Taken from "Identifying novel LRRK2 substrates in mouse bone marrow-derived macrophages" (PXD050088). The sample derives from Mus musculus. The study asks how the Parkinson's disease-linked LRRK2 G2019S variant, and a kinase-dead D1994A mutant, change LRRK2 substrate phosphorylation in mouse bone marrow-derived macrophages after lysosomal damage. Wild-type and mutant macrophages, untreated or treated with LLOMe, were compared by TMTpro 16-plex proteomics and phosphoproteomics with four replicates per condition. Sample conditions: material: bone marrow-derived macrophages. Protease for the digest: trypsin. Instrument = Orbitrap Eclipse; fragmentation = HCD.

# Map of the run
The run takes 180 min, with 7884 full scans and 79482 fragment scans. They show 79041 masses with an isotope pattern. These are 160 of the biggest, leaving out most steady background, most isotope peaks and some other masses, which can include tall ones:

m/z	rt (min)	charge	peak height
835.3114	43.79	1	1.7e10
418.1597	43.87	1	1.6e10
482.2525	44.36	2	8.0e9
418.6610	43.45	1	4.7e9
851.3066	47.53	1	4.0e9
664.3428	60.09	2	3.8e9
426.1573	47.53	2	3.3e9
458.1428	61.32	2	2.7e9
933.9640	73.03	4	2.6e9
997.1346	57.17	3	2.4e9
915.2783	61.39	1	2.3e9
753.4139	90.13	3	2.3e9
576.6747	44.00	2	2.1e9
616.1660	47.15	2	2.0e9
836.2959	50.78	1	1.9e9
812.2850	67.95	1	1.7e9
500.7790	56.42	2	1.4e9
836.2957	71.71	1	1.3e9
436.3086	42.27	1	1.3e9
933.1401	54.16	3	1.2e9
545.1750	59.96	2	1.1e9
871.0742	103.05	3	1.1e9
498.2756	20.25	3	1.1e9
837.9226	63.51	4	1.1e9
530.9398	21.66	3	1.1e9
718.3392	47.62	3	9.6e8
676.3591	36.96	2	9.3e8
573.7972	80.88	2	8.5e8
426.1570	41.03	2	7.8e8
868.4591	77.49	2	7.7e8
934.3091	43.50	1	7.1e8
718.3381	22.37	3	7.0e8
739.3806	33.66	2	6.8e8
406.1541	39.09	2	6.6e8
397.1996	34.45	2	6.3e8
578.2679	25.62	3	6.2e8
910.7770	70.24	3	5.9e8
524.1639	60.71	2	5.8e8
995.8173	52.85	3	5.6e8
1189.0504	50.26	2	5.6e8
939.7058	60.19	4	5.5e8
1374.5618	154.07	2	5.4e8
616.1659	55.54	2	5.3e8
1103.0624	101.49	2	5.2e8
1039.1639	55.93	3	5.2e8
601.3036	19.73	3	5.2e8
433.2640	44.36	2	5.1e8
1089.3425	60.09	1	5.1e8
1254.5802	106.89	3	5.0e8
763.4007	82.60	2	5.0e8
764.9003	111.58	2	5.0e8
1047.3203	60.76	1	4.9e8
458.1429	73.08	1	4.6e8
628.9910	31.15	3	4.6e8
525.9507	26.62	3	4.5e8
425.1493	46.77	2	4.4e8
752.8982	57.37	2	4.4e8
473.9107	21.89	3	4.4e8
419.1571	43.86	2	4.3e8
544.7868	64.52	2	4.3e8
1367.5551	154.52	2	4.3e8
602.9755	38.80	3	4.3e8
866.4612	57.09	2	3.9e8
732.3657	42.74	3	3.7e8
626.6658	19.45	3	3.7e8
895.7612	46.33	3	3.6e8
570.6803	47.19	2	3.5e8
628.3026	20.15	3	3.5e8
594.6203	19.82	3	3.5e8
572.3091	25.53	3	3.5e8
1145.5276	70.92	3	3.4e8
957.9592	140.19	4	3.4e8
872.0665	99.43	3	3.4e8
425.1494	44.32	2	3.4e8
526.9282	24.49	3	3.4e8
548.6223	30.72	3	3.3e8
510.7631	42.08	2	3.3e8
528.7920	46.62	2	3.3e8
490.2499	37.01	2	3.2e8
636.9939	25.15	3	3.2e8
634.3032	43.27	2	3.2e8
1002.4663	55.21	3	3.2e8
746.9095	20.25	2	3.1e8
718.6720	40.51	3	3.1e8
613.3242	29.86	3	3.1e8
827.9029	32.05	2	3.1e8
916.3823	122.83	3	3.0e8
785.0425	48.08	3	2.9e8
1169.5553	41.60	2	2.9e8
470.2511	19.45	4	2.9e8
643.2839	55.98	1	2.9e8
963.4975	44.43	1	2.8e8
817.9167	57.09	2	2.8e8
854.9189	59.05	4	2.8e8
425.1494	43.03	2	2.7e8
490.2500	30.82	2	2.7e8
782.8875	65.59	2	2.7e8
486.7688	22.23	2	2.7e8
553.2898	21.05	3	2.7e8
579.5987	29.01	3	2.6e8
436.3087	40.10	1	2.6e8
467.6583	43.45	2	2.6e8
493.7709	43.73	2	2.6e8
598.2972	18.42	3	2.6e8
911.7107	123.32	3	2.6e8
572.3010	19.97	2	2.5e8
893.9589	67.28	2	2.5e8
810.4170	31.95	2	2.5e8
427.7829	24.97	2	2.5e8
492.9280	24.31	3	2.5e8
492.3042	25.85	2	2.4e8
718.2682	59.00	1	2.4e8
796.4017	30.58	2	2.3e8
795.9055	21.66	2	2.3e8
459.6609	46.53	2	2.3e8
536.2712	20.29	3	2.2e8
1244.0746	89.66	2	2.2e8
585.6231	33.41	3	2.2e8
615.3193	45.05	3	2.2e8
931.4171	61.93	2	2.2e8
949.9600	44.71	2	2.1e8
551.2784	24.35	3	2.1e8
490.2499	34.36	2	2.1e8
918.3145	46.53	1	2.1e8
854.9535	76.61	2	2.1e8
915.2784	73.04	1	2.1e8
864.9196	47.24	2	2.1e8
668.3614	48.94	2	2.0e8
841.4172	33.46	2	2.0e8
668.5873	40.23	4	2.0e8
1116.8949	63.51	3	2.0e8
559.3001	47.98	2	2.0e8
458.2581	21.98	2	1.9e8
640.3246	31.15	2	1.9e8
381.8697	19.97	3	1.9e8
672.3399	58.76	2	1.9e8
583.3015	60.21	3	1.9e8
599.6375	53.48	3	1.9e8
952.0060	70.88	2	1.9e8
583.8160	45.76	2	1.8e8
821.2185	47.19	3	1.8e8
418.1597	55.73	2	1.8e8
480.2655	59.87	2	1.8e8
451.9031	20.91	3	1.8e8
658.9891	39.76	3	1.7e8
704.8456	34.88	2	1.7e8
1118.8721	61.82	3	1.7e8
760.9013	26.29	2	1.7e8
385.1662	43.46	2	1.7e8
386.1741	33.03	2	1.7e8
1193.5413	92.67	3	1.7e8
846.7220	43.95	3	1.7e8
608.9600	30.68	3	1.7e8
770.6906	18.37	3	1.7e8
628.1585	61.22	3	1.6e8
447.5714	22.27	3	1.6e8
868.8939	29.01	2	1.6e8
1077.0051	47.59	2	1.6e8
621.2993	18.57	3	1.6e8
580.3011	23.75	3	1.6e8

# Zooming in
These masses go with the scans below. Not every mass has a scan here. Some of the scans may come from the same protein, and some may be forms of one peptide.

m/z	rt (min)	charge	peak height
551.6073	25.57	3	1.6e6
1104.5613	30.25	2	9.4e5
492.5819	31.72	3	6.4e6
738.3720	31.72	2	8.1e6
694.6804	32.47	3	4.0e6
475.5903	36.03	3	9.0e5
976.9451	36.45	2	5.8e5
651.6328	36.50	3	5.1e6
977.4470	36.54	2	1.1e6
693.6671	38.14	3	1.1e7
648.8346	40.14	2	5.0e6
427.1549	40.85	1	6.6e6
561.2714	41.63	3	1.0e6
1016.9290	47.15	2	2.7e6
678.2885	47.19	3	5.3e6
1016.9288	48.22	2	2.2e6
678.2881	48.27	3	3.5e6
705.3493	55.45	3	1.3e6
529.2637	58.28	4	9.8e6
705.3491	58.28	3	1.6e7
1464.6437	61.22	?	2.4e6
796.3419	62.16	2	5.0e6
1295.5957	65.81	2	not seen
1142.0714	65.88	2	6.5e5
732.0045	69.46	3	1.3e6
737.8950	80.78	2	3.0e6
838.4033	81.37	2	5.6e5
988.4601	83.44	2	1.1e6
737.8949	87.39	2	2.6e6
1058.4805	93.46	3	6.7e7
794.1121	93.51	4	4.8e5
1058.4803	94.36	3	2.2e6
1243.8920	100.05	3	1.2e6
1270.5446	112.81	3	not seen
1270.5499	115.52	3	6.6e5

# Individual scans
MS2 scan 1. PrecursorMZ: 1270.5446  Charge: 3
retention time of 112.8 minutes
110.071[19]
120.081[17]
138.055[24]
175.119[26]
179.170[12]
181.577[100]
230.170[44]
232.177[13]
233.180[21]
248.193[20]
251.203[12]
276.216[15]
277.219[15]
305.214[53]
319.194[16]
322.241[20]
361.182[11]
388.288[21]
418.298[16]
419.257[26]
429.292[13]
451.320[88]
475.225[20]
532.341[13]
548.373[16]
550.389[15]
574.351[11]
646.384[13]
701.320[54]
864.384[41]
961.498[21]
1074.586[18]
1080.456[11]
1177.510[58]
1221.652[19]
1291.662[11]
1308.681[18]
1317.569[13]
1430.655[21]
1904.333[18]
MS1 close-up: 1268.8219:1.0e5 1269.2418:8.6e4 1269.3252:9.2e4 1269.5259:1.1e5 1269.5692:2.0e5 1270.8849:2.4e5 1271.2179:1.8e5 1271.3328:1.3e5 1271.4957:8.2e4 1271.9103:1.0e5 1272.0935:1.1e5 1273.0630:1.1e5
Rank 1: (tmtpro)-NLNNSNLFSPVNHDS(ph)EDLAS(ph)PSEYPENGER (good, 95%)
From: Nuclear pore complex protein Nup98-Nup96 (Nup98, Q6PFD9)
Identified fragments: 110.071 is immonium H, 120.081 is immonium F, 175.119 is y1, 305.214 is intact tag, 361.182 is y3, 419.257 is b1, 475.225 is y4, 532.341 is b2, 646.384 is b3, 701.320 is y6, 864.384 is y7, 961.498 is b6, 1074.586 is b7, 1080.456 is y9, 1177.510 is y10, 1221.652 is b8, 1291.662 is b9-NH3, 1308.681 is b9, 1317.569 is y12-H3PO4, 1430.655 is y13-H3PO4

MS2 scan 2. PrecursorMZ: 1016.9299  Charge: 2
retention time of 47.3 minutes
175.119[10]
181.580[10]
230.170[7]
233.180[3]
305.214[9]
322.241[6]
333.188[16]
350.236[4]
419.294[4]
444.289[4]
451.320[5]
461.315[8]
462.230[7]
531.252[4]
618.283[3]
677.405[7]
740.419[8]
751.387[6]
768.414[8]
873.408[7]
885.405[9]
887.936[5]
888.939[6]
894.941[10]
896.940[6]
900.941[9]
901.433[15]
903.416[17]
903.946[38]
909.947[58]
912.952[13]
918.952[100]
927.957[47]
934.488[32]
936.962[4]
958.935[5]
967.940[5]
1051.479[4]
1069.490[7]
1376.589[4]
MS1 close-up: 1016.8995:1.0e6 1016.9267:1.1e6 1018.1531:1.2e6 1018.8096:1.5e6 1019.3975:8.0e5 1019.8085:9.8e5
Rank 1: (tmtpro)-RFC(cam)PS(ph)PSTSS(ph)EGTR (fair, 75%); or (tmtpro)-RFC(cam)PS(ph)PSTS(ph)SEGTR (speculative, 15%)
From: Deoxycytidine kinase (Dck, P43346)
Identified fragments, taking the likeliest candidate: 175.119 is y1, 305.214 is intact tag, 333.188 is y3, 461.315 is b1, 462.230 is y4, 531.252 is y5-H3PO4, 618.283 is y6-H3PO4, 740.419 is a3, 751.387 is b3-NH3, 768.414 is b3, 903.416 is y9-H3PO4, 934.488 is b5-H3PO4, 967.940 is p-H3PO4²⁺

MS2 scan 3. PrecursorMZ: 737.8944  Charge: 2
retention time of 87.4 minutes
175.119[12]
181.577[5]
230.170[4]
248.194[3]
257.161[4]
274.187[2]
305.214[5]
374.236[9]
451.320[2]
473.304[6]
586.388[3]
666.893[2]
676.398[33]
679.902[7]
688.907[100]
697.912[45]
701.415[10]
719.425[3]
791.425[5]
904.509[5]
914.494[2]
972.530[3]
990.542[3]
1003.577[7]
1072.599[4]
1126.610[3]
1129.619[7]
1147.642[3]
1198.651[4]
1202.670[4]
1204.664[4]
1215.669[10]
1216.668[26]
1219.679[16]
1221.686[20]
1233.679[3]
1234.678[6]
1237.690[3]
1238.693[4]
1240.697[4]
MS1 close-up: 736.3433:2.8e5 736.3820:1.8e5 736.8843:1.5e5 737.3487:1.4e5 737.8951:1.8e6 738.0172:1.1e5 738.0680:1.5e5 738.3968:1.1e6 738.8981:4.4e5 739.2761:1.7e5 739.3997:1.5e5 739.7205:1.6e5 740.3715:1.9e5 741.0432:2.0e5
Rank 1: (tmtpro)-S(ph)VIDTSTIVR (firm, 99%)
From: Striatin (Strn, O55106)
Identified fragments: 175.119 is y1, 257.161 is y2-NH3, 274.187 is y2, 305.214 is intact tag, 473.304 is b2-H3PO4, 586.388 is b3-H3PO4, 676.398 is y6, 688.907 is p-H3PO4²⁺, 701.415 is b4-H3PO4, 791.425 is y7, 904.509 is y8, 990.542 is b7-H3PO4, 1003.577 is y9

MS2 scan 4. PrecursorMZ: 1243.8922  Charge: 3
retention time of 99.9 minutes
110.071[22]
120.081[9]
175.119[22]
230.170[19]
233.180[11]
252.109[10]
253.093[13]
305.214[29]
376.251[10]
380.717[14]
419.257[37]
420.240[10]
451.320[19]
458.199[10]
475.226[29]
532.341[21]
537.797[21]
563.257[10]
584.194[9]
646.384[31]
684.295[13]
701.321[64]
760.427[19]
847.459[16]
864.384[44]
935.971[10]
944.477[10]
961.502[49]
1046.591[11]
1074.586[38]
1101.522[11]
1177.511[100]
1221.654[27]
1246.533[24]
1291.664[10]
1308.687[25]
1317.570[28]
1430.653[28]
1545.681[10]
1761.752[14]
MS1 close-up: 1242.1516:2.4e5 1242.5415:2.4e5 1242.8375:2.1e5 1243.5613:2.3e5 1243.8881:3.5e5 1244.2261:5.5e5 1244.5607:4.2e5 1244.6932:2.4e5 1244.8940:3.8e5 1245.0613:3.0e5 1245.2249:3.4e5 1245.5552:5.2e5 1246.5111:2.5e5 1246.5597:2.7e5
Against scan 1, the neutral mass is about 79.96 Da lighter. Recurring here: that scan's b7, b8, b9, y1, y4, y6, y7 and y10.
Rank 1: (tmtpro)-NLNNSNLFSPVNHDSEDLAS(ph)PSEYPENGER (firm, 99%)
From: Nuclear pore complex protein Nup98-Nup96 (Nup98, Q6PFD9)
Identified fragments: 110.071 is immonium H, 120.081 is immonium F, 175.119 is y1, 252.109 is int NH, 253.093 is int HD, 305.214 is intact tag, 419.257 is b1, 458.199 is y4-NH3, 475.226 is y4, 532.341 is b2, 563.257 is int PVNHD, 646.384 is b3, 684.295 is y6-NH3, 701.321 is y6, 760.427 is b4, 847.459 is b5, 864.384 is y7, 935.971 is b14²⁺, 944.477 is b6-NH3, 961.502 is b6, 1046.591 is a7, 1074.586 is b7, 1101.522 is b17²⁺, 1177.511 is y10, 1221.654 is b8, 1246.533 is y11-H3PO4, 1291.664 is b9-NH3, 1308.687 is b9, 1317.570 is y12-H3PO4, 1430.653 is y13-H3PO4, 1545.681 is y14-H3PO4, 1761.752 is y16-H3PO4

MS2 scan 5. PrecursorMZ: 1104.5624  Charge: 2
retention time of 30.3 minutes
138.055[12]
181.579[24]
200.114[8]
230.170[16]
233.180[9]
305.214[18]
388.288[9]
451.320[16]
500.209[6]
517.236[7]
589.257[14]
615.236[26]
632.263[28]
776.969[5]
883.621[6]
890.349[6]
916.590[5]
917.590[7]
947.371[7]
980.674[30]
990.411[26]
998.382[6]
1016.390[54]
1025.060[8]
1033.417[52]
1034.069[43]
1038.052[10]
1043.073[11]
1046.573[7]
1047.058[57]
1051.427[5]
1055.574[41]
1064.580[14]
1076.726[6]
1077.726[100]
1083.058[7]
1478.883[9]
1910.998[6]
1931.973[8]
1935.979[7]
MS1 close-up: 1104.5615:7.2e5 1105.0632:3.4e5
Rank 1: (tmtpro)-S(ph)SSSSSGSGSEK(tmtpro)K(tmtpro) with an M+1 precursor (speculative, 20%); or (tmtpro)-SS(ph)SSSSGSGSEK(tmtpro)K(tmtpro) with an M+1 precursor (speculative, 15%); or (tmtpro)-SSS(ph)SSSGSGSEK(tmtpro)K(tmtpro) with an M+1 precursor (speculative, 15%); or (tmtpro)-SSSS(ph)SSGSGSEK(tmtpro)K(tmtpro) with an M+1 precursor (speculative, 5%)
From: AP-4 complex accessory subunit RUSC2 (Rusc2, Q80U22), if the peptide is right
Identified fragments, taking the likeliest candidate: 305.214 is intact tag, 451.320 is y1, 883.621 is y2, 1033.417 is b8-H2O, 1051.427 is b8

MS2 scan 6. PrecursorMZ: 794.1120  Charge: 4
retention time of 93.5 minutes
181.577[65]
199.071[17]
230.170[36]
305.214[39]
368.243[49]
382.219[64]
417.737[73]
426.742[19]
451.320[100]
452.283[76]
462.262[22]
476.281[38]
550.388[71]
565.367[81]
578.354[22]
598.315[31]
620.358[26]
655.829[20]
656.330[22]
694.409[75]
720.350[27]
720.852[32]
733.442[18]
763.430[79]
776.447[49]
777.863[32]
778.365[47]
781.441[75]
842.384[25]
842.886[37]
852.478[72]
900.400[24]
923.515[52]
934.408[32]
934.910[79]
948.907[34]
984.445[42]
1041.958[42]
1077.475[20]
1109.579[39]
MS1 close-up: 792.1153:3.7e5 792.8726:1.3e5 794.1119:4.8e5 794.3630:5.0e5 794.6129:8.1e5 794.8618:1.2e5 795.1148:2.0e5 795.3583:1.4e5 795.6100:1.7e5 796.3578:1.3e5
Rank 1: (tmtpro)-FLESAAADVS(ph)DEDEDEDTDGRAK(tmtpro) (firm, 99%)
From: Striatin (Strn, O55106)
Identified fragments: 305.214 is intact tag, 368.243 is y4²⁺, 451.320 is y1, 452.283 is b1, 476.281 is y6²⁺, 565.367 is b2, 598.315 is y8²⁺, 655.829 is y9²⁺, 656.330 is y9²⁺ isotope, 694.409 is b3, 720.350 is y10²⁺, 720.852 is y10²⁺ isotope, 763.430 is b4-H2O, 777.863 is y11²⁺, 778.365 is y11²⁺ isotope, 781.441 is b4, 842.384 is y12²⁺, 842.886 is y12²⁺ isotope, 852.478 is b5, 923.515 is b6, 934.408 is y14-H3PO4²⁺, 1109.579 is b8

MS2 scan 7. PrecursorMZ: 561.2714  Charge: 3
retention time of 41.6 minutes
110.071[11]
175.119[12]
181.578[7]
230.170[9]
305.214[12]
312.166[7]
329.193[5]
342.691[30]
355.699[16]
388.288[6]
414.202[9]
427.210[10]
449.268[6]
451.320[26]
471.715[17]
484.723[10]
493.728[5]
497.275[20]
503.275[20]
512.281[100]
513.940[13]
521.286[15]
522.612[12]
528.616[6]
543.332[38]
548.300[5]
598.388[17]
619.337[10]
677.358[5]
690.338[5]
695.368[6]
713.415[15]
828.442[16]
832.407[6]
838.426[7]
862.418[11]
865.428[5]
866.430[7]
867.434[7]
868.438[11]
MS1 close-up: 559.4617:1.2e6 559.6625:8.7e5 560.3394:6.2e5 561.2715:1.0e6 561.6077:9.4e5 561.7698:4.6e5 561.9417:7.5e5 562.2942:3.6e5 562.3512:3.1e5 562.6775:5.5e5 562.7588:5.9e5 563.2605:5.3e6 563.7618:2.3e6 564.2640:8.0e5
Rank 1: (tmtpro)-GSTS(ph)HDDFK(tmtpro) (tentative, 55%); or (tmtpro)-GST(ph)SHDDFK(tmtpro) (speculative, 30%)
From: Kinesin-like protein KIF21B (Kif21b, Q9QXL1)
Identified fragments, taking the likeliest candidate: 110.071 is immonium H, 305.214 is intact tag, 449.268 is b2, 451.320 is y1, 493.728 is b7-H3PO4²⁺, 528.616 is p-H3PO4³⁺, 598.388 is y2, 619.337 is b4-H3PO4, 713.415 is y3, 828.442 is y4

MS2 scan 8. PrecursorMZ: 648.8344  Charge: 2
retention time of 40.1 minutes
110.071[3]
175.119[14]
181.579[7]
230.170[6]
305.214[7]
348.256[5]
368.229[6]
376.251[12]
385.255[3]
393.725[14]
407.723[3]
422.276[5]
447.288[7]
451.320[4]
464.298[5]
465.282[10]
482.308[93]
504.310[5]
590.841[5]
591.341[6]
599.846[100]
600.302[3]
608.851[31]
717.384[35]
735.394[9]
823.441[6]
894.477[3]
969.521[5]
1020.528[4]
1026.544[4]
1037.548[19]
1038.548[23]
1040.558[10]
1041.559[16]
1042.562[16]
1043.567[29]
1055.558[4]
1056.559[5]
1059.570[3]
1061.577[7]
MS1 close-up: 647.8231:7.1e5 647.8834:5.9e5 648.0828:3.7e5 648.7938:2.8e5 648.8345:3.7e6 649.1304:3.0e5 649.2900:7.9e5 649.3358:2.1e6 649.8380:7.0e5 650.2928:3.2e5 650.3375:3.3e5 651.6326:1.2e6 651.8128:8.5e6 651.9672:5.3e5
Rank 1: (tmtpro)-AAGSGS(ph)PPLR (firm, 99%)
From: AP-4 complex accessory subunit RUSC2 (Rusc2, Q80U22)
Identified fragments: 175.119 is y1, 305.214 is intact tag, 348.256 is a1, 368.229 is y3-NH3, 376.251 is b1, 385.255 is y3, 447.288 is b2, 464.298 is y4-H2O, 465.282 is y4-NH3, 482.308 is y4, 504.310 is b3, 591.341 is b4, 599.846 is p-H3PO4²⁺, 717.384 is b6-H3PO4, 823.441 is y9-H3PO4

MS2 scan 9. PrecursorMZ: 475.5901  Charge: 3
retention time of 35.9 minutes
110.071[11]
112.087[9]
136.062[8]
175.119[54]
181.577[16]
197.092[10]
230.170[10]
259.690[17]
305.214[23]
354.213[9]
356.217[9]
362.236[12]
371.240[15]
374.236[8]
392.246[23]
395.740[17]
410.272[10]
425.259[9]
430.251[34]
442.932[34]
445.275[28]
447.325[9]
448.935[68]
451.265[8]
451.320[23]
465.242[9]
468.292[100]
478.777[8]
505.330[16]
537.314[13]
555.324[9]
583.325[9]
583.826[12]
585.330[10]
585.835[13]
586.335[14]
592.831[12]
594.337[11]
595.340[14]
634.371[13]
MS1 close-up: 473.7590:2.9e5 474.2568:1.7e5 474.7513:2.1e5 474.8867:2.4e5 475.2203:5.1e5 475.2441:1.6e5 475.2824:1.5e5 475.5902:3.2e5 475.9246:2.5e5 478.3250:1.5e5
Rank 1: (tmtpro)-SLERS(ph)PPVR (firm, 99%)
From: AP-4 complex accessory subunit RUSC2 (Rusc2, Q80U22)
Identified fragments: 112.087 is immonium R-NH3, 175.119 is y1, 305.214 is intact tag, 354.213 is y3-NH3, 371.240 is y3, 392.246 is b1, 395.740 is b4²⁺, 430.251 is b5-H3PO4²⁺, 442.932 is p-H3PO4³⁺, 451.265 is y4-NH3, 468.292 is y4, 478.777 is b6-H3PO4²⁺, 505.330 is b2, 537.314 is y5-H3PO4, 634.371 is b3

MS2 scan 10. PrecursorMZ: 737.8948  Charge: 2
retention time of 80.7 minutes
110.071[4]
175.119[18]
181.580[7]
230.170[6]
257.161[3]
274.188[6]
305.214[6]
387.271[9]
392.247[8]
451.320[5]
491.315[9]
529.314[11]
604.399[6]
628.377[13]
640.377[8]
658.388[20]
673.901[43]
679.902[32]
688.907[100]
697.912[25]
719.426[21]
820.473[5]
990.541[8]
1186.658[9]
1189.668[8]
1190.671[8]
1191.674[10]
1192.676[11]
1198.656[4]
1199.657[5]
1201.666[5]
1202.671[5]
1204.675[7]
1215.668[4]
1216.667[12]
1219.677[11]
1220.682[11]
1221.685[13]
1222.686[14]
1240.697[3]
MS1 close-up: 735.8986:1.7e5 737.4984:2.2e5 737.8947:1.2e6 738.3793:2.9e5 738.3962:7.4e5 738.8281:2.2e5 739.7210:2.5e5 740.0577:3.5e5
Rank 1: (tmtpro)-SVIDTS(ph)TIVR (tentative, 60%); or (tmtpro)-SVIDTST(ph)IVR (tentative, 40%)
From: Striatin (Strn, O55106)
Identified fragments, taking the likeliest candidate: 175.119 is y1, 257.161 is y2-NH3, 274.188 is y2, 305.214 is intact tag, 387.271 is y3, 392.247 is b1, 491.315 is b2, 604.399 is b3, 658.388 is y6-H3PO4, 688.907 is p-H3PO4²⁺, 719.426 is b4, 820.473 is b5, 990.541 is b7-H3PO4

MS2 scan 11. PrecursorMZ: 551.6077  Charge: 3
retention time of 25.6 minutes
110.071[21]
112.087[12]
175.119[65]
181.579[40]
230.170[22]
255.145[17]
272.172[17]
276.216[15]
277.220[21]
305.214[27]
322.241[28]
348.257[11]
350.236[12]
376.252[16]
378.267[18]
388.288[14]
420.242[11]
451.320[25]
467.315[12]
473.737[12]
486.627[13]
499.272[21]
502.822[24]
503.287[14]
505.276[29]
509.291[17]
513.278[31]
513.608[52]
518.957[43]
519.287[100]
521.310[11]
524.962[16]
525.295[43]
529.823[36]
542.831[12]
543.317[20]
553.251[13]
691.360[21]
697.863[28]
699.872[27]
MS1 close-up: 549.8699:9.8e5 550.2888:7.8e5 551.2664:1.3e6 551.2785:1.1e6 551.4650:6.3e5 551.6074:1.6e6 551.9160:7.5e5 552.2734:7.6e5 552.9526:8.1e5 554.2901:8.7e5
Rank 1: (tmtpro)-SRSY(ph)DRSLER (speculative, 30%); or (tmtpro)-S(ph)RSYDRSLER (speculative, 15%); or (tmtpro)-SRSYDRS(ph)LER (speculative, 10%)
From: AP-4 complex accessory subunit RUSC2 (Rusc2, Q80U22), if the peptide is right
Identified fragments, taking the likeliest candidate: 112.087 is immonium R-NH3, 175.119 is y1, 305.214 is intact tag, 518.957 is p-H3PO4³⁺

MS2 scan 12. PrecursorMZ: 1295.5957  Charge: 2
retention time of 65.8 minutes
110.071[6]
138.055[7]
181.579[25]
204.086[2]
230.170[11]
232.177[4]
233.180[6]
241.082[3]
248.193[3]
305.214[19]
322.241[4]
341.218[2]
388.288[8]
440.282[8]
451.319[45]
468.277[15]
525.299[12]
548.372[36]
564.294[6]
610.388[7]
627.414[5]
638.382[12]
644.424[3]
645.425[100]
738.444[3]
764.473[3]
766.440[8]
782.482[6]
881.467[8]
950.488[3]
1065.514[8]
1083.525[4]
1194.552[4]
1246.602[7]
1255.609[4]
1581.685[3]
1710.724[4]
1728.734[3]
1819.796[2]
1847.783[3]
Rank 1: (tmtpro)-YGLQDS(ph)DEEEEEHPPK(tmtpro) (firm, 99%)
From: Nuclear pore complex protein Nup98-Nup96 (Nup98, Q6PFD9)
Identified fragments: 110.071 is immonium H, 305.214 is intact tag, 440.282 is a1, 451.319 is y1, 468.277 is b1, 525.299 is b2, 548.372 is y2, 610.388 is a3, 627.414 is y3-H2O, 638.382 is b3, 645.425 is y3, 738.444 is a4, 764.473 is y4-H2O, 766.440 is b4, 782.482 is y4, 881.467 is b5, 950.488 is b6-H3PO4, 1065.514 is b7-H3PO4, 1194.552 is b8-H3PO4, 1246.602 is p-H3PO4²⁺, 1581.685 is b11-H3PO4, 1710.724 is b12-H3PO4, 1847.783 is b13-H3PO4

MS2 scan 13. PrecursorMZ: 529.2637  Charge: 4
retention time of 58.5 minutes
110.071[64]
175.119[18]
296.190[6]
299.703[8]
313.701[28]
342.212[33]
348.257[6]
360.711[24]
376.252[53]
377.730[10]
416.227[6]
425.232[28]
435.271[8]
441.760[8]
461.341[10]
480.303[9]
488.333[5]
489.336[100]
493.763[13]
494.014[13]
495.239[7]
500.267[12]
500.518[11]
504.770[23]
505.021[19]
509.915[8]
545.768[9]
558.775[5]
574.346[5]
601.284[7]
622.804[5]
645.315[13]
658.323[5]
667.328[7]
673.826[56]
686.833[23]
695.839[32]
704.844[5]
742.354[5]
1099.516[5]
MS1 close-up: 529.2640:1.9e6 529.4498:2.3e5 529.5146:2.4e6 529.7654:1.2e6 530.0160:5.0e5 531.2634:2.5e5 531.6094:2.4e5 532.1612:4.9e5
Rank 1: (tmtpro)-ALHGAQTS(ph)DEERFLR (tentative, 60%); or (tmtpro)-ALHGAQT(ph)SDEERFLR (tentative, 40%)
From: SRA stem-loop-interacting RNA-binding protein, mitochondrial (Slirp, Q9D8T7)
Identified fragments, taking the likeliest candidate: 110.071 is immonium H, 175.119 is y1, 296.190 is y4²⁺, 313.701 is b3²⁺, 342.212 is b4²⁺, 348.257 is a1, 360.711 is y5²⁺, 376.252 is b1, 377.730 is b5²⁺, 416.227 is y6-H2O²⁺, 425.232 is y6²⁺, 435.271 is y3, 441.760 is b6²⁺, 461.341 is a2, 489.336 is b2, 504.770 is p-H3PO4⁴⁺, 505.021 is p-H3PO4⁴⁺ isotope, 574.346 is y4-NH3, 667.328 is y11-H3PO4²⁺, 695.839 is y12-H3PO4²⁺

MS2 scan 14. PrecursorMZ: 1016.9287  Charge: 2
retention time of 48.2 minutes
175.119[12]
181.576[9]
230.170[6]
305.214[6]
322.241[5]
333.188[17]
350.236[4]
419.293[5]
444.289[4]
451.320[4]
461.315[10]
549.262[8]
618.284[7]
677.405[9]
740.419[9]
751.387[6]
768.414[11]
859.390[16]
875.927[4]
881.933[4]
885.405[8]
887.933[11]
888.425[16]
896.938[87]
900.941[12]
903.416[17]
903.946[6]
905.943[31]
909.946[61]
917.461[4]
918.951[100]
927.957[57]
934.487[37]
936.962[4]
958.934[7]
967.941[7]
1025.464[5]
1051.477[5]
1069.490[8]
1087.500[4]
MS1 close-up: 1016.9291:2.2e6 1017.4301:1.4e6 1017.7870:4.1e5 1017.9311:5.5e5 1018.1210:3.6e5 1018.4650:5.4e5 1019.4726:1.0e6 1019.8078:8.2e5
Rank 1: (tmtpro)-RFC(cam)PS(ph)PSTS(ph)SEGTR (fair, 70%); or (tmtpro)-RFC(cam)PS(ph)PS(ph)TSSEGTR (speculative, 15%); or (tmtpro)-RFC(cam)PS(ph)PSTSS(ph)EGTR (speculative, 5%); or (tmtpro)-RFC(cam)PS(ph)PST(ph)SSEGTR (speculative, 5%)
From: Deoxycytidine kinase (Dck, P43346)
Identified fragments, taking the likeliest candidate: 175.119 is y1, 305.214 is intact tag, 333.188 is y3, 461.315 is b1, 549.262 is y5, 618.284 is y6-H3PO4, 740.419 is a3, 751.387 is b3-NH3, 768.414 is b3, 903.416 is y9-H3PO4, 934.487 is b5-H3PO4, 967.941 is p-H3PO4²⁺

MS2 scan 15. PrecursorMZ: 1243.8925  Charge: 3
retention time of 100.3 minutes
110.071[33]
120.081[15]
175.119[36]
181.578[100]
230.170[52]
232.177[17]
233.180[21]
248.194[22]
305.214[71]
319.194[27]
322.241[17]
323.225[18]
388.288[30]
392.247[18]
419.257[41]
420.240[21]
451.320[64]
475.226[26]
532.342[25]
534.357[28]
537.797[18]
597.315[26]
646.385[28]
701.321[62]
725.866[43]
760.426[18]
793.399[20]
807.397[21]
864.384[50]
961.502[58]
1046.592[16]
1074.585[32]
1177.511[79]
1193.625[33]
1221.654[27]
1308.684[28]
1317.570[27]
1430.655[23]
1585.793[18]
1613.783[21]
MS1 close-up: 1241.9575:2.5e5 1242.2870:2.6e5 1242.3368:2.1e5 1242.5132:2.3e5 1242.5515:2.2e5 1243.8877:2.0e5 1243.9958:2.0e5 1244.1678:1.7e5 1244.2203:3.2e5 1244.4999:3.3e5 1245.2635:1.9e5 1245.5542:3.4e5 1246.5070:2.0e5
The same precursor as scan 4 and at about the same time. Shared peaks include that scan's b7, b8, b9, y1, y4, y6, y7 and y10.
Rank 1: (tmtpro)-NLNNSNLFSPVNHDSEDLAS(ph)PSEYPENGER (firm, 98%)
From: Nuclear pore complex protein Nup98-Nup96 (Nup98, Q6PFD9)
Identified fragments: 110.071 is immonium H, 120.081 is immonium F, 175.119 is y1, 305.214 is intact tag, 419.257 is b1, 475.226 is y4, 532.342 is b2, 646.385 is b3, 701.321 is y6, 760.426 is b4, 864.384 is y7, 961.502 is b6, 1046.592 is a7, 1074.585 is b7, 1177.511 is y10, 1221.654 is b8, 1308.684 is b9, 1317.570 is y12-H3PO4, 1430.655 is y13-H3PO4

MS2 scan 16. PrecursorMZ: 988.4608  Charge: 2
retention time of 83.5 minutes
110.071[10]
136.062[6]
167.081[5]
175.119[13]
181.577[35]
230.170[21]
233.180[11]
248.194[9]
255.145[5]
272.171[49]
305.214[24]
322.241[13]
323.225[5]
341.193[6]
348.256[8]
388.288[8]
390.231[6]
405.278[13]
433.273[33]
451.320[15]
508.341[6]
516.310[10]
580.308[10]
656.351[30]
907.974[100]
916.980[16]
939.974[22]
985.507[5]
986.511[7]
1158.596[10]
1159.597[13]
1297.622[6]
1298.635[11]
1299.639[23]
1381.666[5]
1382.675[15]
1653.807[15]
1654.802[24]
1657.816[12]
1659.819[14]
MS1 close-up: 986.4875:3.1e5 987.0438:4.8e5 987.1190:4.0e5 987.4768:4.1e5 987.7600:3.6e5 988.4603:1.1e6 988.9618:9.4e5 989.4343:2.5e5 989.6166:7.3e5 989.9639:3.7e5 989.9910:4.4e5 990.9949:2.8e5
Rank 1: (tmtpro)-QM(ox)PSESLEPAFS(ph)PR (firm, 99%)
From: BRISC complex subunit Abraxas 2 (Abraxas2, Q3TCJ1)
Identified fragments: 175.119 is y1, 255.145 is y2-NH3, 272.171 is y2, 305.214 is intact tag, 341.193 is y3-H3PO4, 405.278 is a1, 433.273 is b1, 516.310 is b2-CH4SO, 580.308 is b2, 656.351 is y6-H3PO4, 985.507 is y9-H3PO4, 1158.596 is b8-CH4SO, 1159.597 is b8-CH4SO isotope, 1298.635 is y12-H3PO4

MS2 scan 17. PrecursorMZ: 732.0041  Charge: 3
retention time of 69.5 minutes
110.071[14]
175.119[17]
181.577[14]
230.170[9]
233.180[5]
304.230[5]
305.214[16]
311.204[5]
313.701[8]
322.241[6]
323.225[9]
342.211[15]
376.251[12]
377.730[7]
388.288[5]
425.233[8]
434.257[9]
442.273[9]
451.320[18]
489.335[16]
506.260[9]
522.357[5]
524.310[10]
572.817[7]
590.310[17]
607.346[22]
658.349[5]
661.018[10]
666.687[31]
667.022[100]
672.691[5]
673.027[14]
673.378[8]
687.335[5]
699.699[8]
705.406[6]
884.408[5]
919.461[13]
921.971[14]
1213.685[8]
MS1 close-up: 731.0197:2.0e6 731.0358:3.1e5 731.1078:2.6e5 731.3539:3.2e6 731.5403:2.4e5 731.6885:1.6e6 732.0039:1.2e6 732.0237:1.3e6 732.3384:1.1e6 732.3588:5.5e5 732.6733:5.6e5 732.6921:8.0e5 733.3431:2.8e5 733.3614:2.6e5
Rank 1: (tmtpro)-ALHGAQT(ph)S(ph)DEERFLR (firm, 99%)
From: SRA stem-loop-interacting RNA-binding protein, mitochondrial (Slirp, Q9D8T7)
Identified fragments: 110.071 is immonium H, 175.119 is y1, 305.214 is intact tag, 313.701 is b3²⁺, 342.211 is b4²⁺, 376.251 is b1, 377.730 is b5²⁺, 425.233 is y6²⁺, 489.335 is b2

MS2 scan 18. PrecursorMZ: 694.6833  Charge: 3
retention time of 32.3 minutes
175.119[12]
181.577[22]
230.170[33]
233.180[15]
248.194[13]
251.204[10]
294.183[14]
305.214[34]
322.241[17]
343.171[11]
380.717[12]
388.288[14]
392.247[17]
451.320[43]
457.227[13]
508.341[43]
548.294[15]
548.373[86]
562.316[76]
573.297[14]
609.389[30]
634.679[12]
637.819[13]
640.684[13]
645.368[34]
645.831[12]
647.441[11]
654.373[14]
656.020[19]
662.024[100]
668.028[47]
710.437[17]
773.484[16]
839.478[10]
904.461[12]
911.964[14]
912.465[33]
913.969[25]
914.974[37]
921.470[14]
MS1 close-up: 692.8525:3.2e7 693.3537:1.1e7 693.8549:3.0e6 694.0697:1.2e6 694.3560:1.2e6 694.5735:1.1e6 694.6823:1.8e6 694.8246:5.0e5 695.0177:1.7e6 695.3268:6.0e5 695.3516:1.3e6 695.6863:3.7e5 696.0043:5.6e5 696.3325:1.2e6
Rank 1: (tmtpro)-GRS(ph)VEGSGEETTGK(tmtpro) (firm, 99%)
From: StAR-related lipid transfer protein 9 (Stard9, Q80TF6)
Identified fragments: 294.183 is b3-H3PO4²⁺, 305.214 is intact tag, 343.171 is b3²⁺, 451.320 is y1, 457.227 is b5²⁺, 508.341 is y2, 573.297 is b9-H3PO4²⁺, 609.389 is y3, 637.819 is b10-H3PO4²⁺, 662.024 is p-H3PO4³⁺, 710.437 is y4, 839.478 is y5

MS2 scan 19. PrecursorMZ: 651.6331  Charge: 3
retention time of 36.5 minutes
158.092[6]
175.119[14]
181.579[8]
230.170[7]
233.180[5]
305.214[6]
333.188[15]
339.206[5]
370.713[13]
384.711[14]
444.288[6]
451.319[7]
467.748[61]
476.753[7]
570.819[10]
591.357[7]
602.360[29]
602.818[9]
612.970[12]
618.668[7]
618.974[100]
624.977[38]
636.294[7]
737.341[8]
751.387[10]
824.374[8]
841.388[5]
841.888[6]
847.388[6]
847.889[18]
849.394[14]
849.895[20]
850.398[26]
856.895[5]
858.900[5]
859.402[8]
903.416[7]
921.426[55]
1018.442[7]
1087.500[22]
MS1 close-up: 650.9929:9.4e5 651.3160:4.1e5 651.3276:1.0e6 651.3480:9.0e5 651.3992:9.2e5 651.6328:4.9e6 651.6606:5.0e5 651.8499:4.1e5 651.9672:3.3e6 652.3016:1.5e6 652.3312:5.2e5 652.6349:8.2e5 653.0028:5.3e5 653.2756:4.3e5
Rank 1: (tmtpro)-RFC(cam)PS(ph)PSTSSEGTR (firm, 99%)
From: Deoxycytidine kinase (Dck, P43346)
Identified fragments: 158.092 is y1-NH3, 175.119 is y1, 305.214 is intact tag, 333.188 is y3, 384.711 is b3²⁺, 467.748 is b5-H3PO4²⁺, 591.357 is b2-NH3, 618.974 is p-H3PO4³⁺, 636.294 is y6, 737.341 is y7, 751.387 is b3-NH3, 824.374 is y8, 903.416 is y9-H2O, 921.426 is y9, 1087.500 is y11-H3PO4

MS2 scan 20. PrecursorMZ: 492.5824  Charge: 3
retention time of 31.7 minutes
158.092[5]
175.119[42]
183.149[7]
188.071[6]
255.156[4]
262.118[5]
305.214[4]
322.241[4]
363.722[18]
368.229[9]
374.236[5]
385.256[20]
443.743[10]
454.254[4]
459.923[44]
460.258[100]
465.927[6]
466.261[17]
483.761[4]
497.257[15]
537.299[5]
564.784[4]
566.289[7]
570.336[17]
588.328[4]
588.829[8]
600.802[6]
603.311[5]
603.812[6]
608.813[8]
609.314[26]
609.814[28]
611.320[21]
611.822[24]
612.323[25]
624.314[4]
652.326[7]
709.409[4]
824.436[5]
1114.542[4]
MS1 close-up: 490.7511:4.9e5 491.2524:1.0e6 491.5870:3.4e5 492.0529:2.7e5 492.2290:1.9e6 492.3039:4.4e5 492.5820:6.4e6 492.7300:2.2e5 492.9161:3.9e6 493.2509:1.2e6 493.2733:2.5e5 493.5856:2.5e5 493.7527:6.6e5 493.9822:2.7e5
Rank 1: (tmtpro)-S(ph)YDRGQPIR (firm, 99%)
From: Kinesin-like protein KIF21B (Kif21b, Q9QXL1)
Identified fragments: 158.092 is y1-NH3, 175.119 is y1, 305.214 is intact tag, 363.722 is y6²⁺, 368.229 is y3-NH3, 385.256 is y3, 459.923 is p-H3PO4³⁺, 497.257 is b6-H3PO4²⁺, 537.299 is b2-H3PO4, 570.336 is y5, 652.326 is b3-H3PO4, 709.409 is y6-NH3, 824.436 is y7-NH3

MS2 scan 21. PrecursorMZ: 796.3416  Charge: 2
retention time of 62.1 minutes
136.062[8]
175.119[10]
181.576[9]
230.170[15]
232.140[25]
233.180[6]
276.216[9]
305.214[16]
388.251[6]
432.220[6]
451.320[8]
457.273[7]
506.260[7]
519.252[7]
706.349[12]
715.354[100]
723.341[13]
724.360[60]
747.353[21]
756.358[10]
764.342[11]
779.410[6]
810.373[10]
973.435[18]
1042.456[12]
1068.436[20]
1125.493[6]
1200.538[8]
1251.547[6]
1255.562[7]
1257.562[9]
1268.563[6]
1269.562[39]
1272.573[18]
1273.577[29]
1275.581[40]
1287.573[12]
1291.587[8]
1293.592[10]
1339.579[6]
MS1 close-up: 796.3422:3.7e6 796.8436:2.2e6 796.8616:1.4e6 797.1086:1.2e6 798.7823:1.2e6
Rank 1: (tmtpro)-M(ox)S(ph)YSGFSAEGR (firm, 99%)
From: BRISC complex subunit Abraxas 2 (Abraxas2, Q3TCJ1)
Identified fragments: 175.119 is y1, 232.140 is y2, 305.214 is intact tag, 432.220 is y4, 519.252 is y5, 723.341 is y7, 747.353 is p-H3PO4²⁺, 764.342 is p-CH4SO²⁺, 810.373 is y8, 973.435 is y9, 1042.456 is y10-H3PO4

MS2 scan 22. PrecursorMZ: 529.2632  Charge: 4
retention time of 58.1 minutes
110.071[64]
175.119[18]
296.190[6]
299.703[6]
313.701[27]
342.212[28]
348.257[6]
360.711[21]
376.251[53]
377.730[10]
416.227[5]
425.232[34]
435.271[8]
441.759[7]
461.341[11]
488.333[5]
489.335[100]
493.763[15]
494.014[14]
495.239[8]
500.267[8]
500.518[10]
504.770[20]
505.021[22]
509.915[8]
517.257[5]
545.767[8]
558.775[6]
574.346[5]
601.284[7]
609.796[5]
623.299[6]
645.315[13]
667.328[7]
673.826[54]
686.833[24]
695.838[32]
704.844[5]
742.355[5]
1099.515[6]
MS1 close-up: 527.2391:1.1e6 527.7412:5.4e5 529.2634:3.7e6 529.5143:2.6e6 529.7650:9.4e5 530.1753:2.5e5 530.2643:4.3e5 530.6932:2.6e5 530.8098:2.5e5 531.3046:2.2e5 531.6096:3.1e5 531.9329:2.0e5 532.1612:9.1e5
Compared with scan 17, the neutral mass is about 79.97 Da lighter. The peaks in common include scan 17's b1, b2, b3²⁺, b4²⁺, b5²⁺, y1 and y6²⁺.
Rank 1: (tmtpro)-ALHGAQTS(ph)DEERFLR (good, 90%); or (tmtpro)-ALHGAQT(ph)SDEERFLR (speculative, 5%)
From: SRA stem-loop-interacting RNA-binding protein, mitochondrial (Slirp, Q9D8T7)
Identified fragments, taking the likeliest candidate: 110.071 is immonium H, 175.119 is y1, 296.190 is y4²⁺, 313.701 is b3²⁺, 342.212 is b4²⁺, 348.257 is a1, 360.711 is y5²⁺, 376.251 is b1, 377.730 is b5²⁺, 416.227 is y6-H2O²⁺, 425.232 is y6²⁺, 435.271 is y3, 441.759 is b6²⁺, 461.341 is a2, 489.335 is b2, 504.770 is p-H3PO4⁴⁺, 505.021 is p-H3PO4⁴⁺ isotope, 517.257 is y8-H3PO4²⁺, 574.346 is y4-NH3, 667.328 is y11-H3PO4²⁺, 695.838 is y12-H3PO4²⁺

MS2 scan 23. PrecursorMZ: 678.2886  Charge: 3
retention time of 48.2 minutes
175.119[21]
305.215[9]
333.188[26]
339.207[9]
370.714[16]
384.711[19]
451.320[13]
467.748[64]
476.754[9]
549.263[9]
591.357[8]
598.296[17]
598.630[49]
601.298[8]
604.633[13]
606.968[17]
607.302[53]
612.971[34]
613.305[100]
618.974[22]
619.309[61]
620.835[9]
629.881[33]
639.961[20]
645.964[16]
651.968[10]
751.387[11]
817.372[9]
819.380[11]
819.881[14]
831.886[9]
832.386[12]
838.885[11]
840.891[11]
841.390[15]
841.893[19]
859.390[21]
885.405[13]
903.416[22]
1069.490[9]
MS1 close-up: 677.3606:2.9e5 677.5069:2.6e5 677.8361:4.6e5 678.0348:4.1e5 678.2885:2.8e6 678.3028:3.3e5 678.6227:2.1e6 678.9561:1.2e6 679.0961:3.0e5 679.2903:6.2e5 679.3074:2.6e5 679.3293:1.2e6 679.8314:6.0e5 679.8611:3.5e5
Rank 1: (tmtpro)-RFC(cam)PS(ph)PSTS(ph)SEGTR (tentative, 45%); or (tmtpro)-RFC(cam)PS(ph)PS(ph)TSSEGTR (speculative, 25%); or (tmtpro)-RFC(cam)PS(ph)PST(ph)SSEGTR (speculative, 15%)
From: Deoxycytidine kinase (Dck, P43346)
Identified fragments, taking the likeliest candidate: 175.119 is y1, 305.215 is intact tag, 333.188 is y3, 384.711 is b3²⁺, 467.748 is b5-H3PO4²⁺, 549.263 is y5, 591.357 is b2-NH3, 751.387 is b3-NH3, 903.416 is y9-H3PO4

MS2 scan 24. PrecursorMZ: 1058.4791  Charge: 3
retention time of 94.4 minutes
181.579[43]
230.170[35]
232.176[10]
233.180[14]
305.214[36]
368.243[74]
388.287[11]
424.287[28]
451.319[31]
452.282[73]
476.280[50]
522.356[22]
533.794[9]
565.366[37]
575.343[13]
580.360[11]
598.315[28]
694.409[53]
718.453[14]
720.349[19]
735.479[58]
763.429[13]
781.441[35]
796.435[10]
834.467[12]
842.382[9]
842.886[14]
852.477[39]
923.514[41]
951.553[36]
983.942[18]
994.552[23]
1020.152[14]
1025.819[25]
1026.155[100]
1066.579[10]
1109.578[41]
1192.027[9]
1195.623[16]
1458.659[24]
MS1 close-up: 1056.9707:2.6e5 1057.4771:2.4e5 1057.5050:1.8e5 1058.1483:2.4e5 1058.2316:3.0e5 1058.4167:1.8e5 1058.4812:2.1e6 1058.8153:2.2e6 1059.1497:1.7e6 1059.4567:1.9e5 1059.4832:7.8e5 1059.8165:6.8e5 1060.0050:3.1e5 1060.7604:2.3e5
Same neutral mass as scan 6, in a different charge state. Shared peaks include scan 6's b6, b8, y1, y4²⁺, y6²⁺, y8²⁺, y10²⁺ and y12²⁺.
Rank 1: (tmtpro)-FLESAAADVS(ph)DEDEDEDTDGRAK(tmtpro) (firm, 99%)
From: Striatin (Strn, O55106)
Identified fragments: 305.214 is intact tag, 368.243 is y4²⁺, 424.287 is a1, 451.319 is y1, 452.282 is b1, 476.280 is y6²⁺, 522.356 is y2, 533.794 is y7²⁺, 565.366 is b2, 598.315 is y8²⁺, 694.409 is b3, 718.453 is y4-NH3, 720.349 is y10²⁺, 735.479 is y4, 763.429 is b4-H2O, 781.441 is b4, 834.467 is b5-H2O, 842.382 is y12²⁺, 842.886 is y12²⁺ isotope, 852.477 is b5, 923.514 is b6, 951.553 is y6, 983.942 is y15-H3PO4²⁺, 994.552 is b7, 1025.819 is p-H3PO4³⁺, 1066.579 is y7, 1109.578 is b8, 1195.623 is y8

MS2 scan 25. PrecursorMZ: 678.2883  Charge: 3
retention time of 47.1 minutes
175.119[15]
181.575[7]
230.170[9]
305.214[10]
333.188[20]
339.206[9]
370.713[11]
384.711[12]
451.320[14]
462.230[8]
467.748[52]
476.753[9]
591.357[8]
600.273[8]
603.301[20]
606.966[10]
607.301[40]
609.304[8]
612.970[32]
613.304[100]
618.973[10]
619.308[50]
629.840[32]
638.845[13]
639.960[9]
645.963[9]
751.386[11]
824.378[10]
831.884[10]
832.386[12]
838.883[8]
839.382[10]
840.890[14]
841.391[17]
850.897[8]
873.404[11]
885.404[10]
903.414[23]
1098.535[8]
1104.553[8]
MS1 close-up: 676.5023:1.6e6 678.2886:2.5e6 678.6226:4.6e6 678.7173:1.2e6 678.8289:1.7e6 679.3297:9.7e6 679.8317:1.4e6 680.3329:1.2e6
Rank 1: (tmtpro)-RFC(cam)PS(ph)PSTSS(ph)EGTR (speculative, 30%); or (tmtpro)-RFC(cam)PS(ph)PSTS(ph)SEGTR (speculative, 25%); or (tmtpro)-RFC(cam)PS(ph)PS(ph)TSSEGTR (speculative, 20%); or (tmtpro)-RFC(cam)PS(ph)PST(ph)SSEGTR (speculative, 15%)
From: Deoxycytidine kinase (Dck, P43346)
Identified fragments, taking the likeliest candidate: 175.119 is y1, 305.214 is intact tag, 333.188 is y3, 384.711 is b3²⁺, 462.230 is y4, 467.748 is b5-H3PO4²⁺, 591.357 is b2-NH3, 600.273 is b7-NH3²⁺, 751.386 is b3-NH3, 903.414 is y9-H3PO4

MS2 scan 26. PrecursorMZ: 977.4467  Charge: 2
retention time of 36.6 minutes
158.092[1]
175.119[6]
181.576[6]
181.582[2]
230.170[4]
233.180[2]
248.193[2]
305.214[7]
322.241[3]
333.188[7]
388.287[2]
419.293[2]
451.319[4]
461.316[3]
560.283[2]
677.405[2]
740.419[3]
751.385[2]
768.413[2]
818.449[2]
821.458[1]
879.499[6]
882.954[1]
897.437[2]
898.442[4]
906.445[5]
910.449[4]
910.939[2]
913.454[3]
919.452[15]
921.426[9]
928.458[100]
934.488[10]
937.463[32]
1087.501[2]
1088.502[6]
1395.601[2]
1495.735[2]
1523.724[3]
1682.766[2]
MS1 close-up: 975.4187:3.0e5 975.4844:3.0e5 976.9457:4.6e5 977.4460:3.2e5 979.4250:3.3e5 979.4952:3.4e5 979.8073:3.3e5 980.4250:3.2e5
Rank 1: (tmtpro)-RFC(cam)PS(ph)PSTSSEGTR with an M+1 precursor (good, 90%)
From: Deoxycytidine kinase (Dck, P43346)
Identified fragments: 158.092 is y1-NH3, 175.119 is y1, 305.214 is intact tag, 333.188 is y3, 461.316 is b1, 740.419 is a3, 751.385 is b3-NH3, 768.413 is b3, 921.426 is y9, 934.488 is b5-H3PO4, 1087.501 is y11-H3PO4, 1088.502 is y11-H3PO4 isotope

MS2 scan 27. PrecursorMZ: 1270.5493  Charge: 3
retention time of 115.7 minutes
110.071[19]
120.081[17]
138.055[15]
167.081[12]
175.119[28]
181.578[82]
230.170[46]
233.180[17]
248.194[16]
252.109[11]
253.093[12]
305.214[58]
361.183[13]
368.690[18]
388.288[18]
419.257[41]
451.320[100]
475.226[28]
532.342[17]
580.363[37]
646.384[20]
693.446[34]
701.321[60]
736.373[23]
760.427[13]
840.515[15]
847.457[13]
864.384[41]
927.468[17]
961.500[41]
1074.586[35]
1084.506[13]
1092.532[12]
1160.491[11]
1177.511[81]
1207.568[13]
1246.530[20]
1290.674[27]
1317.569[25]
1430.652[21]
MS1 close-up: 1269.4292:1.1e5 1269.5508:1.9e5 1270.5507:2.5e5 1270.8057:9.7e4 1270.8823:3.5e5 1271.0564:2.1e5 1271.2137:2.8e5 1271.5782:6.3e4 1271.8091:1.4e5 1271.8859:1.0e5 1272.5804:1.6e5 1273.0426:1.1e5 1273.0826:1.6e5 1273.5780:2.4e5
The same precursor as scan 1, but 3 min later. A modification may sit on another residue here, which would move the fragments between the two sites. Recurring here: that scan's b6, b7, y1, y3, y4, y6, y7 and y10.
Rank 1: (tmtpro)-NLNNSNLFS(ph)PVNHDSEDLAS(ph)PSEYPENGER (good, 85%); or (tmtpro)-NLNNSNLFSPVNHDS(ph)EDLAS(ph)PSEYPENGER (speculative, 10%)
From: Nuclear pore complex protein Nup98-Nup96 (Nup98, Q6PFD9)
Identified fragments, taking the likeliest candidate: 110.071 is immonium H, 120.081 is immonium F, 175.119 is y1, 252.109 is int NH, 253.093 is int HD, 305.214 is intact tag, 361.183 is y3, 419.257 is b1, 475.226 is y4, 532.342 is b2, 646.384 is b3, 701.321 is y6, 760.427 is b4, 847.457 is b5, 864.384 is y7, 961.500 is b6, 1074.586 is b7, 1160.491 is y10-NH3, 1177.511 is y10, 1246.530 is y11-H3PO4, 1290.674 is b9-H3PO4, 1317.569 is y12-H3PO4, 1430.652 is y13-H3PO4

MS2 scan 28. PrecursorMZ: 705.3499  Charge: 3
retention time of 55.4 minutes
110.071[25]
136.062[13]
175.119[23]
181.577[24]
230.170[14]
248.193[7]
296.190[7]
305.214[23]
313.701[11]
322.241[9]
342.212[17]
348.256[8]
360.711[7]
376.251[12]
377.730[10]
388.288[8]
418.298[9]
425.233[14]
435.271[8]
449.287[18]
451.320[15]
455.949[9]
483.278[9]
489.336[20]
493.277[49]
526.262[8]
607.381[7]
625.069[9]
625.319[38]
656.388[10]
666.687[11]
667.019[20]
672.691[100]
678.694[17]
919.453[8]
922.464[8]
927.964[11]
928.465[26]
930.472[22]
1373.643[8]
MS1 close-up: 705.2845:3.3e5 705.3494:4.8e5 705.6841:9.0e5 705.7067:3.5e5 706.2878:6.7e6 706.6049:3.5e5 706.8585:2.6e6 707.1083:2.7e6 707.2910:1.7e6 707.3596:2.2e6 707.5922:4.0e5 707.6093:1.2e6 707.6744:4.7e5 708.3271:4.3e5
The same neutral mass as scan 22, at another charge, but 3 min earlier. A modification may sit on another residue here, which would move the fragments between the two sites. Shared peaks include that scan's b3²⁺, b4²⁺, b5²⁺, y1, y3, y4²⁺, y5²⁺ and y6²⁺.
Rank 1: (tmtpro)-ALHGAQT(ph)SDEERFLR (good, 95%)
From: SRA stem-loop-interacting RNA-binding protein, mitochondrial (Slirp, Q9D8T7)
Identified fragments: 110.071 is immonium H, 175.119 is y1, 296.190 is y4²⁺, 305.214 is intact tag, 313.701 is b3²⁺, 342.212 is b4²⁺, 348.256 is a1, 360.711 is y5²⁺, 376.251 is b1, 377.730 is b5²⁺, 425.233 is y6²⁺, 435.271 is y3, 483.278 is b7-H3PO4²⁺, 489.336 is b2, 526.262 is y8²⁺, 672.691 is p-H3PO4³⁺

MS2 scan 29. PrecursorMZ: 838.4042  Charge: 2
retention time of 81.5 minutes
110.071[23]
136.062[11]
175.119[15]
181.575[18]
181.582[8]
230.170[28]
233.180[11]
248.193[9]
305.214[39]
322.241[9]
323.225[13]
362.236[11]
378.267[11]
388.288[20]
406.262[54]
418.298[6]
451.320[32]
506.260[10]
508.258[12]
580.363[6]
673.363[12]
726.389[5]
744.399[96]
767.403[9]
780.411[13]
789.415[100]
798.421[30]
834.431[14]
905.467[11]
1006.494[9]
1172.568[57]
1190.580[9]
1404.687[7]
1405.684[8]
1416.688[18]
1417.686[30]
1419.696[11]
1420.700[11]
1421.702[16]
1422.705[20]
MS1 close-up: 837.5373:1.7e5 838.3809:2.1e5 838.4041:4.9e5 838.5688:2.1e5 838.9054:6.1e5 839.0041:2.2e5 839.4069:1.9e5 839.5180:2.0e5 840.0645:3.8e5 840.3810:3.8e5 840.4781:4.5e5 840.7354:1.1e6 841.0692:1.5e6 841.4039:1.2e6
Rank 1: (tmtpro)-TPS(ph)FDAPNSLSR (good, 90%)
From: Zinc finger protein 280B (Zfp280b, Q505F4)
Identified fragments: 175.119 is y1, 305.214 is intact tag, 378.267 is a1, 406.262 is b1, 673.363 is y6, 726.389 is y7-H2O, 744.399 is y7, 789.415 is p-H3PO4²⁺, 834.431 is b5-H3PO4, 905.467 is b6-H3PO4, 1006.494 is y9, 1172.568 is y11-H3PO4

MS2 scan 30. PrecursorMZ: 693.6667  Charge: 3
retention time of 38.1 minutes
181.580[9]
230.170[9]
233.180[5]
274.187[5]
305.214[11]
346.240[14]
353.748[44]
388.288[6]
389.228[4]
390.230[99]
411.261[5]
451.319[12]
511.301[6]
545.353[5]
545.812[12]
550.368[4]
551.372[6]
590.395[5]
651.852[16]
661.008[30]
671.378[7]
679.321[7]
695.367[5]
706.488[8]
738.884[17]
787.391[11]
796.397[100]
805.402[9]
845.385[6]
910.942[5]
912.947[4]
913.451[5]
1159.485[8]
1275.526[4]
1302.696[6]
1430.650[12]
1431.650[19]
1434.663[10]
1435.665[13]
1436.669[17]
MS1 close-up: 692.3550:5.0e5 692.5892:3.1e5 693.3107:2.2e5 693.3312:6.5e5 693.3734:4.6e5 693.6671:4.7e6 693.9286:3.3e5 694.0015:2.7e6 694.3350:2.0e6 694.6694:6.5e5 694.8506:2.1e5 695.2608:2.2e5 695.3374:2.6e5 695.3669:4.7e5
Rank 1: unidentified

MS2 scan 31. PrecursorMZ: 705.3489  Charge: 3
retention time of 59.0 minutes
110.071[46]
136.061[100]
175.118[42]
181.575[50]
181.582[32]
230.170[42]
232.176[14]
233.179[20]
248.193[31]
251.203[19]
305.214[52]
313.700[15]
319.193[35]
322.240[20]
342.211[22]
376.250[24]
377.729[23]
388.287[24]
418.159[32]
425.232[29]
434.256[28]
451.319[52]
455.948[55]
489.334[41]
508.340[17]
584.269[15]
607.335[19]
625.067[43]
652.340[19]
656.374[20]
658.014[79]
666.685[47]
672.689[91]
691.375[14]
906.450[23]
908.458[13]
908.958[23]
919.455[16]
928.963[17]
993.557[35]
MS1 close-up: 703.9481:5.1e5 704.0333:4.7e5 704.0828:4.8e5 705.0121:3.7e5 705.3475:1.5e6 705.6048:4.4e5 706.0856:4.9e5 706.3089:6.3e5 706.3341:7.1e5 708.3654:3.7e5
Same neutral mass as scan 22, in a different charge state. Recurring here: that scan's b1, b2, b3²⁺, b4²⁺, b5²⁺, y1 and y6²⁺.
Rank 1: (tmtpro)-ALHGAQTS(ph)DEERFLR (fair, 70%); or (tmtpro)-ALHGAQT(ph)SDEERFLR (speculative, 30%)
From: SRA stem-loop-interacting RNA-binding protein, mitochondrial (Slirp, Q9D8T7)
Identified fragments, taking the likeliest candidate: 110.071 is immonium H, 175.118 is y1, 305.214 is intact tag, 313.700 is b3²⁺, 342.211 is b4²⁺, 376.250 is b1, 377.729 is b5²⁺, 425.232 is y6²⁺, 489.334 is b2, 672.689 is p-H3PO4³⁺

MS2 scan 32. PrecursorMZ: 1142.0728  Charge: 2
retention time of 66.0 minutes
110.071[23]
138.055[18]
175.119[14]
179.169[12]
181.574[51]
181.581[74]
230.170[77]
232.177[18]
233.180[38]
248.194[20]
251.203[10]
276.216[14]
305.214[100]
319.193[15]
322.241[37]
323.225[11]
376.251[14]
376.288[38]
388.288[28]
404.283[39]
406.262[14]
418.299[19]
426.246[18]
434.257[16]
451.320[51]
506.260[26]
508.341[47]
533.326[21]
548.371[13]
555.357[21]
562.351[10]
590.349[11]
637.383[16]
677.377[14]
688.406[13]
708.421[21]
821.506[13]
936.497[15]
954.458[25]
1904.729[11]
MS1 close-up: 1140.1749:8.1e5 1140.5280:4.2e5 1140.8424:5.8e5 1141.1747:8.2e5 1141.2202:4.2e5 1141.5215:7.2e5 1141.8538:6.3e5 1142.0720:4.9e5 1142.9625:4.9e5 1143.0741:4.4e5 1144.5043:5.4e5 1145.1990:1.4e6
Rank 1: (tmtpro)-VEGSSTASS(ph)GSQLAEGK(tmtpro) (tentative, 40%); or (tmtpro)-VEGSSTASSGS(ph)QLAEGK(tmtpro) (speculative, 25%); or (tmtpro)-VEGSSTAS(ph)SGSQLAEGK(tmtpro) (speculative, 25%); or (tmtpro)-VEGSS(ph)TASSGSQLAEGK(tmtpro) (speculative, 5%)
From: Constitutive coactivator of PPAR-gamma-like protein 1 (FAM120A, Q6A0A9)
Identified fragments, taking the likeliest candidate: 305.214 is intact tag, 376.288 is a1, 404.283 is b1, 451.320 is y1, 508.341 is y2, 533.326 is b2, 562.351 is a3, 590.349 is b3, 637.383 is y3, 677.377 is b4, 708.421 is y4, 821.506 is y5, 936.497 is b7

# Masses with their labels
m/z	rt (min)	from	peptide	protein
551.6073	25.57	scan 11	(tmtpro)-SRSY(ph)DRSLER (only a guess)	Rusc2, if the peptide is right
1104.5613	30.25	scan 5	(tmtpro)-S(ph)SSSSSGSGSEK(tmtpro)K(tmtpro) with an M+1 precursor (only a guess)	Rusc2, if the peptide is right
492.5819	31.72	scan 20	(tmtpro)-S(ph)YDRGQPIR	Kif21b
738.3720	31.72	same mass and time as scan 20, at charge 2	(tmtpro)-S(ph)YDRGQPIR	Kif21b
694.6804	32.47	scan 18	(tmtpro)-GRS(ph)VEGSGEETTGK(tmtpro)	Stard9
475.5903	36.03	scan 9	(tmtpro)-SLERS(ph)PPVR	Rusc2
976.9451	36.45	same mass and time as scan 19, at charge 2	(tmtpro)-RFC(cam)PS(ph)PSTSSEGTR	Dck
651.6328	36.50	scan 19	(tmtpro)-RFC(cam)PS(ph)PSTSSEGTR	Dck
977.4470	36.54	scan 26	(tmtpro)-RFC(cam)PS(ph)PSTSSEGTR with an M+1 precursor	Dck
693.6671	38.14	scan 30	no label	-
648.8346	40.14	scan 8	(tmtpro)-AAGSGS(ph)PPLR	Rusc2
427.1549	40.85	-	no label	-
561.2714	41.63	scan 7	(tmtpro)-GSTS(ph)HDDFK(tmtpro) (site uncertain)	Kif21b
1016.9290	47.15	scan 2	(tmtpro)-RFC(cam)PS(ph)PSTSS(ph)EGTR (site uncertain)	Dck
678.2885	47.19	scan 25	(tmtpro)-RFC(cam)PS(ph)PSTSS(ph)EGTR (site uncertain)	Dck
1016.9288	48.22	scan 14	(tmtpro)-RFC(cam)PS(ph)PSTS(ph)SEGTR (site uncertain)	Dck
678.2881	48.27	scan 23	(tmtpro)-RFC(cam)PS(ph)PSTS(ph)SEGTR (site uncertain)	Dck
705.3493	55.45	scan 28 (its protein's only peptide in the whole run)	(tmtpro)-ALHGAQT(ph)SDEERFLR	Slirp (rests on one peptide)
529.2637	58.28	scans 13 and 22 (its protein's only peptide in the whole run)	(tmtpro)-ALHGAQTS(ph)DEERFLR (site uncertain)	Slirp (rests on one peptide)
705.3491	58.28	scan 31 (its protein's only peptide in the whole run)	(tmtpro)-ALHGAQTS(ph)DEERFLR (site uncertain)	Slirp (rests on one peptide)
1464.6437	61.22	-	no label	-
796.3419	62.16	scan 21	(tmtpro)-M(ox)S(ph)YSGFSAEGR	Abraxas2
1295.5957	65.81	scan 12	(tmtpro)-YGLQDS(ph)DEEEEEHPPK(tmtpro)	Nup98
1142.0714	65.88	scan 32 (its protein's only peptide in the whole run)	(tmtpro)-VEGSSTASS(ph)GSQLAEGK(tmtpro) (site uncertain)	FAM120A (rests on one peptide)
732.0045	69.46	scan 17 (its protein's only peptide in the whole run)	(tmtpro)-ALHGAQT(ph)S(ph)DEERFLR	Slirp (rests on one peptide)
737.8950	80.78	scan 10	(tmtpro)-SVIDTS(ph)TIVR (site uncertain)	Strn
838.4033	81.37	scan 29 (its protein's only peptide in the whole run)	(tmtpro)-TPS(ph)FDAPNSLSR	Zfp280b (rests on one peptide)
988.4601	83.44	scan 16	(tmtpro)-QM(ox)PSESLEPAFS(ph)PR	Abraxas2
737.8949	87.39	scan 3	(tmtpro)-S(ph)VIDTSTIVR	Strn
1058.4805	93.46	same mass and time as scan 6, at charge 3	(tmtpro)-FLESAAADVS(ph)DEDEDEDTDGRAK(tmtpro)	Strn
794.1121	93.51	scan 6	(tmtpro)-FLESAAADVS(ph)DEDEDEDTDGRAK(tmtpro)	Strn
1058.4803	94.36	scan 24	(tmtpro)-FLESAAADVS(ph)DEDEDEDTDGRAK(tmtpro)	Strn
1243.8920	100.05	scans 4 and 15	(tmtpro)-NLNNSNLFSPVNHDSEDLAS(ph)PSEYPENGER	Nup98
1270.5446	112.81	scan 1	(tmtpro)-NLNNSNLFSPVNHDS(ph)EDLAS(ph)PSEYPENGER	Nup98
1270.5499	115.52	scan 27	(tmtpro)-NLNNSNLFS(ph)PVNHDSEDLAS(ph)PSEYPENGER (site uncertain)	Nup98

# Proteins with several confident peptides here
- Scans 1, 4, 12, 15 and 27: 2 peptides of Nuclear pore complex protein Nup98-Nup96 (Nup98, Q6PFD9). These scans cover residues 604-633 and 883-898 of its 1816 residues.
- Scans 3, 6, 10 and 24: 2 peptides of Striatin (Strn, O55106). These scans cover residues 236-268 of its 780 residues.
- Scans 7 and 20: 2 peptides of Kinesin-like protein KIF21B (Kif21b, Q9QXL1). These scans cover residues 1127-1135 and 1224-1232 of its 1668 residues.
- Scans 8 and 9: 2 peptides of AP-4 complex accessory subunit RUSC2 (Rusc2, Q80U22). These scans cover residues 500-508 and 552-561 of its 1514 residues. Scans 5 and 11 may belong here too.
- Scans 16 and 21: 2 peptides of BRISC complex subunit Abraxas 2 (Abraxas2, Q3TCJ1). These scans cover residues 269-293 of its 415 residues.